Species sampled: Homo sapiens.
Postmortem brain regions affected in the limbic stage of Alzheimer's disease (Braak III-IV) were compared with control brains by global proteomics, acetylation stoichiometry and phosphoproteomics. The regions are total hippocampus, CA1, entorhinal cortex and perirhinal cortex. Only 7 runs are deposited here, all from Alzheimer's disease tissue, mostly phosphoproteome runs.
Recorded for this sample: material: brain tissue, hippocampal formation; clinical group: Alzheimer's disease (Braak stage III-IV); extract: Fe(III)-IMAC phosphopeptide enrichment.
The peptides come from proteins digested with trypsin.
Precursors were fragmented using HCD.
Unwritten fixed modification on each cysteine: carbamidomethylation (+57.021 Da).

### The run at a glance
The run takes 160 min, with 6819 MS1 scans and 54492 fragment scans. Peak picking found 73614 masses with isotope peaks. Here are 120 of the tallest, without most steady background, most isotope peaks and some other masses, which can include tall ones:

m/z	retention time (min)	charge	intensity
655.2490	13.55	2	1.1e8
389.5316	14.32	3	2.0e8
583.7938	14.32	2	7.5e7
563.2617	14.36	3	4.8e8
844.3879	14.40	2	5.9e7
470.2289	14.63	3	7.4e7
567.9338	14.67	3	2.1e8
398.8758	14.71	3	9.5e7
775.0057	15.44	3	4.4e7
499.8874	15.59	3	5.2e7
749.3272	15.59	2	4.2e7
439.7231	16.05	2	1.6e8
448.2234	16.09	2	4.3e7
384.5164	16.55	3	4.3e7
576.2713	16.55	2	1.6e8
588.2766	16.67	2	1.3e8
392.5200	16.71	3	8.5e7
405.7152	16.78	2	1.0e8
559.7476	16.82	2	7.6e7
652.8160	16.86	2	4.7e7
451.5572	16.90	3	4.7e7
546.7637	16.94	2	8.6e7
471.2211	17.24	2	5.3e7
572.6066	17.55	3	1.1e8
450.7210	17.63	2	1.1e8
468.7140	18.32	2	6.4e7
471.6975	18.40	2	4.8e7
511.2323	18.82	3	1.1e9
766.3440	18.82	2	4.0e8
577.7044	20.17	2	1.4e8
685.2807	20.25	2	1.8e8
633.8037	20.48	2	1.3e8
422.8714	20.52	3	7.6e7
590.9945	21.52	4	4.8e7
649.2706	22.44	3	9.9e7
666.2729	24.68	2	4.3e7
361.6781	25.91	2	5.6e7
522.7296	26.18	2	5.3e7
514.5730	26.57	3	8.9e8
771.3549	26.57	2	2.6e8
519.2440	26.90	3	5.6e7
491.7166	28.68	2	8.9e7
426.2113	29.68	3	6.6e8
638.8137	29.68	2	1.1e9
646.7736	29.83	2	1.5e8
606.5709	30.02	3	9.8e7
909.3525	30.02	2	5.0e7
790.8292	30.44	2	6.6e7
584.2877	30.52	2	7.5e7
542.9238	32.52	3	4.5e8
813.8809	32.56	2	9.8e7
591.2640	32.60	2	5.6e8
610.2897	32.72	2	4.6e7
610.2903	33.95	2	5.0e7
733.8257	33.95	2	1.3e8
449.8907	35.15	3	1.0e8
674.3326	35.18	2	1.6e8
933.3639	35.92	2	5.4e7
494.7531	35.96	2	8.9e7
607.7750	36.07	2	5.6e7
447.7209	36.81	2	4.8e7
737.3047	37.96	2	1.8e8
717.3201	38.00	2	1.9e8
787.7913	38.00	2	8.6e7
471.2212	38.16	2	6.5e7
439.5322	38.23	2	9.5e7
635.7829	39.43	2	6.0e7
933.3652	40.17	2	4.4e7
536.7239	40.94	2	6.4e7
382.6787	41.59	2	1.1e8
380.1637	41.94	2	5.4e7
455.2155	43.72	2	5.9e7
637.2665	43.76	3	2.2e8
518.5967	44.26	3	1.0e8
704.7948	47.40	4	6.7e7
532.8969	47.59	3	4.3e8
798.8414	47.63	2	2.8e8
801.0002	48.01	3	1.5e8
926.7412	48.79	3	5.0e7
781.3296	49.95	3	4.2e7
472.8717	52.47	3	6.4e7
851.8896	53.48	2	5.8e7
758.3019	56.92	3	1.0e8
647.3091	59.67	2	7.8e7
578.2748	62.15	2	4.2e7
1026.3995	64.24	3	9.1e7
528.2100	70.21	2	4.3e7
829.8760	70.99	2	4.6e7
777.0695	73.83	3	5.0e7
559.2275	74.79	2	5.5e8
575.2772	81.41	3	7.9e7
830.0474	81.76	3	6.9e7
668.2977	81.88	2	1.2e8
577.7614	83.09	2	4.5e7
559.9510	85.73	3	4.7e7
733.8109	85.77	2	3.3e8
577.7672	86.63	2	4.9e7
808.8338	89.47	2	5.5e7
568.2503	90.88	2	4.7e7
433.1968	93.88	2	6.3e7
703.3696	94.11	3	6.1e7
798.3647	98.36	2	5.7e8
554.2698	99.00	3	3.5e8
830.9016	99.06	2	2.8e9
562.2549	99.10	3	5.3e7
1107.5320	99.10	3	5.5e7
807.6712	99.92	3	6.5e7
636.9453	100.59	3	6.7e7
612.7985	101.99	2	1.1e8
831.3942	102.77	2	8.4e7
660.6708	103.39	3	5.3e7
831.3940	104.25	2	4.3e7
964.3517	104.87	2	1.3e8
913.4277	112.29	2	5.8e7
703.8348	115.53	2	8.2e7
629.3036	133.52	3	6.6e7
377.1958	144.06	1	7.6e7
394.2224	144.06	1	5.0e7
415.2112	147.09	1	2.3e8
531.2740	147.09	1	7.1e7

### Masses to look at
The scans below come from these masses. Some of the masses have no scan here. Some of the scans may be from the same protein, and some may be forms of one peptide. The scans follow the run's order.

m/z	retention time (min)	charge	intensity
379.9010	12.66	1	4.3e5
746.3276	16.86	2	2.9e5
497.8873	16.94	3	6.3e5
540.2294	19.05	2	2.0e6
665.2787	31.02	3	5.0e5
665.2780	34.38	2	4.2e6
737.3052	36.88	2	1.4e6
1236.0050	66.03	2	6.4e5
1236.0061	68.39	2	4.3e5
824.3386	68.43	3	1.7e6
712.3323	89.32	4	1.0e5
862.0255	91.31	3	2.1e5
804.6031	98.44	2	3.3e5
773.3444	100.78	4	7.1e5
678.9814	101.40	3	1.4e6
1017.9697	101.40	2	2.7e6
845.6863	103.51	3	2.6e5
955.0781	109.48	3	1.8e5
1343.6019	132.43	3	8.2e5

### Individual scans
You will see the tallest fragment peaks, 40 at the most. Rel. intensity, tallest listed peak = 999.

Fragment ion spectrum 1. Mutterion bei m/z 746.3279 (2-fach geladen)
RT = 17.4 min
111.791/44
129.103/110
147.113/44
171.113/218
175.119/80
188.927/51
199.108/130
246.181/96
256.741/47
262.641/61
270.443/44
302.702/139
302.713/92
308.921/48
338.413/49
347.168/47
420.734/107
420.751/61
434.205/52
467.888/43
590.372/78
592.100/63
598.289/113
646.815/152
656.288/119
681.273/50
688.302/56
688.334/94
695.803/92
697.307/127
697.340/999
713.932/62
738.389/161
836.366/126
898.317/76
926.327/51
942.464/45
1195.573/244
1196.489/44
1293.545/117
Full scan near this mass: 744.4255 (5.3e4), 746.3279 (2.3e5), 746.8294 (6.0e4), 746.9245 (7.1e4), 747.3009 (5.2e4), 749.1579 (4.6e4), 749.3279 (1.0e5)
Ions assigned: y1 (175.12), y3 (347.17), y7 (836.37), y11 (1196.49), y12 (1293.55), y13^2 (695.80), b2 (199.11), b7 (656.29), y7-H3PO4 (738.39), y12-H3PO4 (1195.57), y12-H3PO4^2 (598.29), y13-H3PO4^2 (646.82), a2 (171.11), parent-H3PO4^2 (697.34)
Assignment: TPPSSGEPPKS[+79.9663]GDR
Probability correct: 0.90

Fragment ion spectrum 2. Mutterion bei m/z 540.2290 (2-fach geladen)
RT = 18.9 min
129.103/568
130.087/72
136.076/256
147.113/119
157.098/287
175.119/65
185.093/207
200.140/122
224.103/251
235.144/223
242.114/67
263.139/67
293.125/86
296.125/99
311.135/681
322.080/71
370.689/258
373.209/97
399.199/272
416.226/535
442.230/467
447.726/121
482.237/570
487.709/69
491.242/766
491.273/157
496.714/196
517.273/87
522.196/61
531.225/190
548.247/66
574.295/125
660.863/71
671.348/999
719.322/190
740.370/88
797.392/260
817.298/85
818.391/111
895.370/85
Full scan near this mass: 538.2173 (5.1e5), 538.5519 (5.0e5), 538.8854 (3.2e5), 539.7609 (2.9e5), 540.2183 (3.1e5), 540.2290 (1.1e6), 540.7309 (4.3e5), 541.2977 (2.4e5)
Ions assigned: y1 (175.12), y4 (416.23), y5 (517.27), y6 (574.30), y7 (671.35), y9 (895.37), y10^2 (496.71), b2 (185.09), b3 (242.11), y4-NH3 (399.20), y8-H3PO4 (740.37), y8-H3PO4^2 (370.69), y9-H3PO4 (797.39), y10-H3PO4^2 (447.73), y10-H2O^2 (487.71), b3-H2O (224.10), b4-H3PO4 (311.14), a2 (157.10), parent-H3PO4^2 (491.24), parent-H2O^2 (531.23), PGS[+79.9663] internal (322.08)
Assignment: SPGS[+79.9663]PGTPGSR
Probability correct: 0.99

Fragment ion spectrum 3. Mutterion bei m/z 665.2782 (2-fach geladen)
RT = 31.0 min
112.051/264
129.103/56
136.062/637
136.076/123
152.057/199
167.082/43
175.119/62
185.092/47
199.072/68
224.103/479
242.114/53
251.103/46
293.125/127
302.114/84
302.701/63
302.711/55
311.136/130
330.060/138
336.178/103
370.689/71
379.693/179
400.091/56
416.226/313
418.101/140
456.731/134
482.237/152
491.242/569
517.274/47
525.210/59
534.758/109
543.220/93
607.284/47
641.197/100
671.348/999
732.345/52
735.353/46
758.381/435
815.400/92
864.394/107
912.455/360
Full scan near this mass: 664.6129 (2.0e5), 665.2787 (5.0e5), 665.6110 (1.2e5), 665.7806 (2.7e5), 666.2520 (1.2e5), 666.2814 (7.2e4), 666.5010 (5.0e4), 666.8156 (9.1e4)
Against scan 2, the neutral mass is about 250.10 Da heavier. Recurring here: that scan's y1, y4, y5 and y7.
Ions assigned: y1 (175.12), y4 (416.23), y5 (517.27), y7 (671.35), y7^2 (336.18), y8 (758.38), y8^2 (379.69), y9 (815.40), y10 (912.46), y10^2 (456.73), b2 (251.10), b3 (418.10), y8-H2O^2 (370.69), y11-H3PO4^2 (491.24), y12-H3PO4^2 (534.76), b3-H2O (400.09), b6-H2O (641.20), SP-H2O internal (167.08), SP internal (185.09), PGS-H2O internal (224.10), PGS internal (242.11), imm Y (136.08)
Assignment: YSS[+79.9663]PGSPGTPGSR
Probability correct: 0.99

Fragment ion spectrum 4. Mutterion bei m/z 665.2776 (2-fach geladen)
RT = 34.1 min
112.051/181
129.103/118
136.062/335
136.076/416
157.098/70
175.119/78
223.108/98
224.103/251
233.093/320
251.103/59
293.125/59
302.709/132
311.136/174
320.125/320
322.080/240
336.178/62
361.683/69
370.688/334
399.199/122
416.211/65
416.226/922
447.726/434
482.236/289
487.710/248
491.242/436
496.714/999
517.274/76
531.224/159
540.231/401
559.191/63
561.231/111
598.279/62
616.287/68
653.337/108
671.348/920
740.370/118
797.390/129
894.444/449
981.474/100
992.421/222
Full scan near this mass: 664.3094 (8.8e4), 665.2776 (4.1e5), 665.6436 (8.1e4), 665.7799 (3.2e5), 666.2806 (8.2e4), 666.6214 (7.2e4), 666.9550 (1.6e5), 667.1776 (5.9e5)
The same precursor as scan 3, but 3 min later. A modification may sit on another residue here, which would move the fragments between the two sites. The peaks in common include scan 3's b2, y1, y4, y5, y7 and y7^2.
Ions assigned: y1 (175.12), y4 (416.23), y5 (517.27), y7 (671.35), y7^2 (336.18), y10 (992.42), y10^2 (496.71), y11^2 (540.23), b2 (251.10), y4-NH3 (399.20), y7-H2O (653.34), y8-H3PO4 (740.37), y8-H3PO4^2 (370.69), y9-H3PO4 (797.39), y10-H3PO4 (894.44), y10-H3PO4^2 (447.73), y10-H2O^2 (487.71), y11-H3PO4 (981.47), y11-H3PO4^2 (491.24), y11-H2O^2 (531.22), b2-H2O (233.09), b3-H2O (320.13), b6-H3PO4 (561.23), a2 (223.11), parent-H3PO4^2 (616.29), PGS[+79.9663] internal (322.08), imm Y (136.08)
Assignment: YSSPGS[+79.9663]PGTPGSR
Probability correct: 0.99

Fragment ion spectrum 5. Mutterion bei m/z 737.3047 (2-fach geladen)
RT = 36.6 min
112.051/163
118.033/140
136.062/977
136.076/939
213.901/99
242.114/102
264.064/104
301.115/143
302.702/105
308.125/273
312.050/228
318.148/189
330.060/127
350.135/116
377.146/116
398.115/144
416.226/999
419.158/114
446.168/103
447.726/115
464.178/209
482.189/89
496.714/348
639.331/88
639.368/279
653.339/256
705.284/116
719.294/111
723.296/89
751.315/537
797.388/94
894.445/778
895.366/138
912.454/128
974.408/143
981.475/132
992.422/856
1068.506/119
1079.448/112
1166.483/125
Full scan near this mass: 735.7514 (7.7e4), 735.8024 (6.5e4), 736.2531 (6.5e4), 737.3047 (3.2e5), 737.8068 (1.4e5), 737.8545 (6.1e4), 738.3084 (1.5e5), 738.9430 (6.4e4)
Against scan 4, the neutral mass is about 144.05 Da heavier. The peaks in common include that scan's y4, y10 and y10^2.
Ions assigned: y4 (416.23), y7 (751.32), y9 (895.37), y10 (992.42), y10^2 (496.71), y11 (1079.45), y12 (1166.48), b3 (308.13), b5 (482.19), b8 (723.30), y7-H3PO4 (653.34), y9-H3PO4 (797.39), y10-H3PO4 (894.45), y10-H2O (974.41), y10-H3PO4^2 (447.73), y11-H3PO4 (981.48), y12-H3PO4 (1068.51), b4-H2O (377.15), b5-H2O (464.18), b8-H2O (705.28), SPG internal (242.11), imm Y (136.08)
Assignment: SGYSSPGSPGT[+79.9663]PGSR
Probability correct: 0.90

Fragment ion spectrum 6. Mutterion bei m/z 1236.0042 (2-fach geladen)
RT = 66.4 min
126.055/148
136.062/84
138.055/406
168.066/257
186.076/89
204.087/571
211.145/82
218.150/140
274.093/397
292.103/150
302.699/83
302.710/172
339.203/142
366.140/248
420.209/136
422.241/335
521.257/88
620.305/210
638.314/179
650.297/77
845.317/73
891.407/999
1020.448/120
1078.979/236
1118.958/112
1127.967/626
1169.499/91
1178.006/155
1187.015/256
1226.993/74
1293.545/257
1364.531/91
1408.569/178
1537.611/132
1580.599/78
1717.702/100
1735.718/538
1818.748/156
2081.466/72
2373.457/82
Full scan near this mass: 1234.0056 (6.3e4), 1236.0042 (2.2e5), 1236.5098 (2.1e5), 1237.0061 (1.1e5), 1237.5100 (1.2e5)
Ions assigned: y2 (218.15), y4 (420.21), y5 (521.26), y6 (650.30), y9 (891.41), y10 (1020.45), y13 (1293.55), y14 (1408.57), y15 (1537.61), y17 (1735.72), y21^2 (1127.97), b14 (1580.60), y17-H2O (1717.70), y18-H3PO4 (1818.75), y21-H3PO4^2 (1078.98), y21-H2O^2 (1118.96), b6-H3PO4 (638.31), parent-H3PO4^2 (1187.02), parent-H2O^2 (1226.99), PL internal (211.15), PLQ internal (339.20)
Assignment: ESPLQT[+79.9663]PTEDGSEEPGSETSDAK
Probability correct: 0.99

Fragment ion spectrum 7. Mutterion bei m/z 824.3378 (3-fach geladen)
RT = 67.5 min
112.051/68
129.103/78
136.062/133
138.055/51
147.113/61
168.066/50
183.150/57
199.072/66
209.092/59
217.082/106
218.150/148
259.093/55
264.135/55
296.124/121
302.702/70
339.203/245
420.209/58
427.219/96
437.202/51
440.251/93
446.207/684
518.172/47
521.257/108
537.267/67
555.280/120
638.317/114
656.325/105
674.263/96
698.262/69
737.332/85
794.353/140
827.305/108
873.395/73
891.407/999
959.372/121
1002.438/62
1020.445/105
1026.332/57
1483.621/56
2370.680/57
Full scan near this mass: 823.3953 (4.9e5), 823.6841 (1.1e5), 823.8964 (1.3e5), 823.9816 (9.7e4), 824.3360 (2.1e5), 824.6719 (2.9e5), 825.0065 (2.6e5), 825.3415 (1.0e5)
The same neutral mass as scan 6, at another charge. A modification may sit on another residue here, which would move the fragments between the two sites. The peaks in common include that scan's y2, y4, y5, y9 and y10.
Ions assigned: y1 (147.11), y2 (218.15), y4 (420.21), y5 (521.26), y7 (737.33), y8 (794.35), y9 (891.41), y9^2 (446.21), y10 (1020.45), b2 (217.08), b4 (427.22), b5 (555.28), b6 (656.33), y1-H2O (129.10), y9-H2O (873.40), y9-H2O^2 (437.20), y10-H2O (1002.44), b2-H2O (199.07), b3-H2O (296.12), b5-H2O (537.27), b6-H2O (638.32), EE internal (259.09), PLQ internal (339.20), PLQT internal (440.25)
Assignment: ESPLQTPTEDGS[+79.9663]EEPGSETSDAK
Probability correct: 0.50
Competing matches: ESPLQTPT[+79.9663]EDGSEEPGSETSDAK, probability 0.40; ESPLQT[+79.9663]PTEDGSEEPGSETSDAK, probability 0.05
The fragments leave the site open.

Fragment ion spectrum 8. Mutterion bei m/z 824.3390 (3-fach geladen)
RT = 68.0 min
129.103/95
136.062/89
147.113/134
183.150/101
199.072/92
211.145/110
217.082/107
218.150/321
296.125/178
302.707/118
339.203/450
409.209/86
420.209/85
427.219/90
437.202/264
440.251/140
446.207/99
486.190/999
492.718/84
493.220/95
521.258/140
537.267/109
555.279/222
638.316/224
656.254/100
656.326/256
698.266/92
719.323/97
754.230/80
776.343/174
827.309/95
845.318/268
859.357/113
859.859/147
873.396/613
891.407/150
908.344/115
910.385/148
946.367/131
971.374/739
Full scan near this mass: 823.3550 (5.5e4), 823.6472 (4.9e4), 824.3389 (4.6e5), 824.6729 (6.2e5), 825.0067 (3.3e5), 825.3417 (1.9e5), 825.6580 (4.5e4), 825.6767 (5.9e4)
The same neutral mass as scan 6, at another charge, but 2 min later. A modification may sit on another residue here, which would move the fragments between the two sites. The peaks in common include scan 6's y2, y4 and y5.
Ions assigned: y1 (147.11), y2 (218.15), y4 (420.21), y5 (521.26), y9 (971.37), y9^2 (486.19), y17^2 (908.34), b2 (217.08), b4 (427.22), b5 (555.28), b6 (656.33), y1-H2O (129.10), y7-H3PO4 (719.32), y8-H3PO4 (776.34), y9-H3PO4 (873.40), y9-H3PO4^2 (437.20), y17-H3PO4^2 (859.36), b2-H2O (199.07), b3-H2O (296.13), b4-H2O (409.21), b5-H2O (537.27), b6-H2O (638.32), PL-CO internal (183.15), PL internal (211.15), PLQ internal (339.20), PLQT internal (440.25), y17-H3PO4^2 13C (859.86)
Assignment: ESPLQTPTEDGSEEPGS[+79.9663]ETSDAK
Probability correct: 0.98

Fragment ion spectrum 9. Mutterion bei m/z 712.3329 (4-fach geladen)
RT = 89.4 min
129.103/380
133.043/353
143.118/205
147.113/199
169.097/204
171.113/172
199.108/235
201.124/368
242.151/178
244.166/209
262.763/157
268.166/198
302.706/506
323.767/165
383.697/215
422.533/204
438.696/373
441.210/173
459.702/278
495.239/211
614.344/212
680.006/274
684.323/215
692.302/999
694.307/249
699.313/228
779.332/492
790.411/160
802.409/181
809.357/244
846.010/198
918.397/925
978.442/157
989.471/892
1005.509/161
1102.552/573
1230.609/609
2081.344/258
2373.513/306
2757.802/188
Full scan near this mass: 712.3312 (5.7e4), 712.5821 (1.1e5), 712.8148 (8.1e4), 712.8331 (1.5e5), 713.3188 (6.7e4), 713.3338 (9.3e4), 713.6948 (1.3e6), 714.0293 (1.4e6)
Ions assigned: y1 (147.11), y2 (244.17), y6 (692.30), y8 (918.40), y8^2 (459.70), b8 (779.33), b9^2 (438.70), b10 (989.47), b10^2 (495.24), b11 (1102.55), b12 (1230.61), y1-H2O (129.10), AV-CO internal (143.12), PA internal (169.10), AV internal (171.11), PT internal (199.11), IQ internal (242.15), PAV internal (268.17), imm C(cam) (133.04)
Assignment: HPTPGSSDPLIQPSSPAVCPEPPSS[+79.9663]PK
Probability correct: 0.65
Competing matches: HPTPGSSDPLIQPSSPAVCPEPPS[+79.9663]SPK, probability 0.25
The fragments leave the site open.

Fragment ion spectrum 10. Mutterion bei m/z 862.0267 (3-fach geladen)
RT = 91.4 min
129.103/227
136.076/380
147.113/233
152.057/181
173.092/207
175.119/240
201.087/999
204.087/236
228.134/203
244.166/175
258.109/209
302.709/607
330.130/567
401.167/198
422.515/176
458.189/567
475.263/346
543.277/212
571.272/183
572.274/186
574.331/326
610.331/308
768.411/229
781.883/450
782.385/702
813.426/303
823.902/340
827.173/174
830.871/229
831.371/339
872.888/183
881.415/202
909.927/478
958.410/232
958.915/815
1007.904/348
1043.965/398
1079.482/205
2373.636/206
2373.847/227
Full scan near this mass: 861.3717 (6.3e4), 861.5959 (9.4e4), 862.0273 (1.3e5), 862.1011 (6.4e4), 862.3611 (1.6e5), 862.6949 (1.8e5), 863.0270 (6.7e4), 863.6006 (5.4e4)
Ions assigned: y1 (175.12), y4 (475.26), y5 (574.33), y7 (768.41), y15^2 (830.87), b2 (201.09), b3 (330.13), b4 (401.17), b5 (458.19), b6 (571.27), y15-H3PO4^2 (781.88), y18-H3PO4^2 (958.41), a2 (173.09), a6 (543.28), GIG internal (228.13), EAG internal (258.11), y15-H3PO4^2 13C (782.39), y15^2 13C (831.37)
Assignment: AEEAGIGDT[+79.9663]PS[+79.9663]LEDEAAGHVTQAR
Probability correct: 0.90

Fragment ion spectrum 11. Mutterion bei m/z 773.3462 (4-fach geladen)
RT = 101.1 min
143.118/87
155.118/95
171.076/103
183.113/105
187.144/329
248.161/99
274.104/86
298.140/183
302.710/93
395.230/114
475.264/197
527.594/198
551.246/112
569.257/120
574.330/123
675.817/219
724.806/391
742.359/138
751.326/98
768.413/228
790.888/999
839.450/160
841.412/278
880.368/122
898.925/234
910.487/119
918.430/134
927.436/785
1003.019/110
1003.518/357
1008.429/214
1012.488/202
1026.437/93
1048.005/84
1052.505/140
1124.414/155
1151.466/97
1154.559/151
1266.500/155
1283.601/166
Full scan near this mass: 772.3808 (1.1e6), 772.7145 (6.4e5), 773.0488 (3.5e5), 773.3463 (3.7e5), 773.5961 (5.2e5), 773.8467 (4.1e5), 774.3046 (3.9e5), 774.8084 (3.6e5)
Compared with scan 10, the neutral mass is about 506.30 Da heavier. Recurring here: that scan's y4, y5 and y7.
Ions assigned: y4 (475.26), y5 (574.33), y7 (768.41), y8 (839.45), y9 (910.49), y11 (1154.56), y12 (1283.60), y14^2 (742.36), y15^2 (790.89), y15^3 (527.59), y16^2 (841.41), y17^2 (898.93), y18^2 (927.44), y20^2 (1012.49), y21^2 (1048.01), b11 (1124.41), y18-H2O^2 (918.43), b2-H3PO4 (171.08), b6-H3PO4 (569.26), b11-H3PO4 (1026.44), GDT internal (274.10)
Assignment: ST[+79.9663]PTAEAEEAGIGDTPSLEDEAAGHVTQAR
Probability correct: 0.70
Competing matches: S[+79.9663]TPTAEAEEAGIGDTPSLEDEAAGHVTQAR, probability 0.20; STPT[+79.9663]AEAEEAGIGDTPSLEDEAAGHVTQAR, probability 0.10
The fragments leave the site open.

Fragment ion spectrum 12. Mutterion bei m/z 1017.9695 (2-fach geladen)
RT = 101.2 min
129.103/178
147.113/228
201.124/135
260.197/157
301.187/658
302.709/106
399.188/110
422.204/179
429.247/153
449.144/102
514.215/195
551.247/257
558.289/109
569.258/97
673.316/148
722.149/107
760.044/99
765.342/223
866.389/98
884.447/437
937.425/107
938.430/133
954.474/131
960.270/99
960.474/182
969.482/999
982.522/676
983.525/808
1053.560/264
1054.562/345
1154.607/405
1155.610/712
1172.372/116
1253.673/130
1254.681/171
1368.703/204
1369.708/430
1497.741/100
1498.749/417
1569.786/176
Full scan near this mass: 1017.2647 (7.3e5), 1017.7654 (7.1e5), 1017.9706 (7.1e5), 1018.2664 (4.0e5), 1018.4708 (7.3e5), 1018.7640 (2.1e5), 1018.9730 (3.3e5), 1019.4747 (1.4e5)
Ions assigned: y1 (147.11), y3 (301.19), y5 (429.25), y6 (558.29), y7 (673.32), y10 (982.52), y11 (1053.56), y12 (1154.61), y13 (1253.67), y14 (1368.70), y15 (1497.74), y1-H2O (129.10), b4-H2O (449.14), b6-H3PO4 (569.26), PTAE internal (399.19), PTAED internal (514.22), y10 13C (983.53), y11 13C (1054.56), y13 13C (1254.68)
Assignment: ST[+79.9663]PTAEDVTAPLVDEGAPGK
Probability correct: 0.55
Competing matches: S[+79.9663]TPTAEDVTAPLVDEGAPGK, probability 0.35; STPT[+79.9663]AEDVTAPLVDEGAPGK, probability 0.10
The fragments leave the site open.

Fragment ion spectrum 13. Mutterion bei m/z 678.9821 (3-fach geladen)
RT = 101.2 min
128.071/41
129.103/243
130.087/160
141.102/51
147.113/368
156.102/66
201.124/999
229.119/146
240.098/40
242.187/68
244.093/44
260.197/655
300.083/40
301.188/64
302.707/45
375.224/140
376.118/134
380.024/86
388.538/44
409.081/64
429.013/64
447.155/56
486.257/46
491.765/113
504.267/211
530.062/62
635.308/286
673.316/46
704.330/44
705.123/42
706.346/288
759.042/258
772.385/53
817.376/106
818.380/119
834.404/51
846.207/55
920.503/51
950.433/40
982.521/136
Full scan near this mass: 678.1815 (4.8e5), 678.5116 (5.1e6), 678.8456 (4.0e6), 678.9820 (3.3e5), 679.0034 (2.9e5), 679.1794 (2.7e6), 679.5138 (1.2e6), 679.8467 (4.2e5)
Ions assigned: y1 (147.11), y3 (301.19), y7 (673.32), y8 (772.39), y10 (982.52), y10^2 (491.77), y1-H2O (129.10), y1-NH3 (130.09)
Assignment: ST[+79.9663]PTAEDVTAPLVDEGAPGK
Probability correct: 0.35
Competing matches: S[+79.9663]TPTAEDVTAPLVDEGAPGK, probability 0.25; STPTAEDVT[+79.9663]APLVDEGAPGK, probability 0.20; STPT[+79.9663]AEDVTAPLVDEGAPGK, probability 0.10
The fragments leave the site open.

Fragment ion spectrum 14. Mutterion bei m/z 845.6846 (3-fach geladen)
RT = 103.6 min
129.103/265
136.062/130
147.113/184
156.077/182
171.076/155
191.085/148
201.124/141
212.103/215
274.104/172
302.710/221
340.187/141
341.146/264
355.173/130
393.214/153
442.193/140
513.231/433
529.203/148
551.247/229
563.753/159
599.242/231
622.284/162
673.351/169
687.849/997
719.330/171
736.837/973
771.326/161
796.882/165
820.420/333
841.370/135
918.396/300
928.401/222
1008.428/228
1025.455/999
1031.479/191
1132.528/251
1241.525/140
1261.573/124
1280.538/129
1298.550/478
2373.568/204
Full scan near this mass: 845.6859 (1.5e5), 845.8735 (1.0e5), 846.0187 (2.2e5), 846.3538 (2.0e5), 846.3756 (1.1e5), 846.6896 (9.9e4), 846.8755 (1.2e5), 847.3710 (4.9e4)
Ions assigned: y1 (156.08), y4 (355.17), y6 (599.24), y8 (841.37), y9 (928.40), y10 (1025.46), y10^2 (513.23), y11^2 (563.75), y12 (1241.53), y13 (1298.55), y13-H2O (1280.54), b2-H3PO4 (171.08), GDT internal (274.10)
Assignment: ST[+79.9663]PTAEAEEAGIGDTPSLEDEAAGH
Probability correct: 0.55
Competing matches: S[+79.9663]TPTAEAEEAGIGDTPSLEDEAAGH, probability 0.30
The fragments leave the site open.

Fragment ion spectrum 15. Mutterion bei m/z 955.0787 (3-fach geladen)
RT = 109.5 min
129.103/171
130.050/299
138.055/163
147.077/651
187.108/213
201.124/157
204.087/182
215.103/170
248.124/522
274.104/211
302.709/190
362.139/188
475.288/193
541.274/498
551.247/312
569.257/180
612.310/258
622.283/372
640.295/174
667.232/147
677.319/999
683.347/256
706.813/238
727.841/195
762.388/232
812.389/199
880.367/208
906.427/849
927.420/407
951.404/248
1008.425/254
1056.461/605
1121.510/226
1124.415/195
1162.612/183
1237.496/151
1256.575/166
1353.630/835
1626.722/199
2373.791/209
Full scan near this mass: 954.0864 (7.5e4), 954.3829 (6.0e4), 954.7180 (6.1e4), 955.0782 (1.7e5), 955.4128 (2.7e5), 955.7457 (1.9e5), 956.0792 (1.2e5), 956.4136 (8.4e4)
Ions assigned: y1 (147.08), y2 (248.12), y5 (541.27), y6 (612.31), y7 (683.35), y8 (812.39), y9 (927.42), y10 (1056.46), y12 (1256.58), y13 (1353.63), y13^2 (677.32), y14^2 (727.84), y16 (1626.72), b6 (667.23), b11 (1124.42), b12 (1237.50), y1-NH3 (130.05), b6-H3PO4 (569.26), b7-H3PO4 (640.30), SL internal (201.12), GDT internal (274.10)
Assignment: ST[+79.9663]PTAEAEEAGIGDTPSLEDEAAGHVTQ
Probability correct: 0.60
Competing matches: STPT[+79.9663]AEAEEAGIGDTPSLEDEAAGHVTQ, probability 0.20; S[+79.9663]TPTAEAEEAGIGDTPSLEDEAAGHVTQ, probability 0.15
The fragments leave the site open.

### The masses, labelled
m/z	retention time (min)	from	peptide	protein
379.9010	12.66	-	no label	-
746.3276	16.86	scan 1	TPPSSGEPPKS[+79.9663]GDR	MAPT
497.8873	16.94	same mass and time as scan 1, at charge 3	TPPSSGEPPKS[+79.9663]GDR	MAPT
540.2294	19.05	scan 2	SPGS[+79.9663]PGTPGSR	MAPT
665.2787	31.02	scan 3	YSS[+79.9663]PGSPGTPGSR	MAPT
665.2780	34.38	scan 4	YSSPGS[+79.9663]PGTPGSR	MAPT
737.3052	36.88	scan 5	SGYSSPGSPGT[+79.9663]PGSR	MAPT
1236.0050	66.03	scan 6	ESPLQT[+79.9663]PTEDGSEEPGSETSDAK	MAPT
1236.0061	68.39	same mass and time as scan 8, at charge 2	ESPLQTPTEDGSEEPGS[+79.9663]ETSDAK	MAPT
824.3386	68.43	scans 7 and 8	ESPLQTPTEDGSEEPGS[+79.9663]ETSDAK	MAPT
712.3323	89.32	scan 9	HPTPGSSDPLIQPSSPAVCPEPPSS[+79.9663]PK (site uncertain)	MAPT
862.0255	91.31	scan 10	AEEAGIGDT[+79.9663]PS[+79.9663]LEDEAAGHVTQAR	a variant or close relative of MAPT
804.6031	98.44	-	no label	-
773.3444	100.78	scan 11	ST[+79.9663]PTAEAEEAGIGDTPSLEDEAAGHVTQAR (site uncertain)	a variant or close relative of MAPT
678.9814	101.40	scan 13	ST[+79.9663]PTAEDVTAPLVDEGAPGK (site uncertain)	MAPT
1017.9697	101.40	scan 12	ST[+79.9663]PTAEDVTAPLVDEGAPGK (site uncertain)	MAPT
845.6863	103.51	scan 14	ST[+79.9663]PTAEAEEAGIGDTPSLEDEAAGH (site uncertain)	a variant or close relative of MAPT
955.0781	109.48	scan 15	ST[+79.9663]PTAEAEEAGIGDTPSLEDEAAGHVTQ (site uncertain)	a variant or close relative of MAPT
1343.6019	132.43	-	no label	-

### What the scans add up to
- Scans 1, 2, 3, 4, 5, 6, 7, 8, 9, 10, 11, 12, 13, 14 and 15: 11 peptides of Microtubule-associated protein tau (MAPT, P10636) or of its close relatives.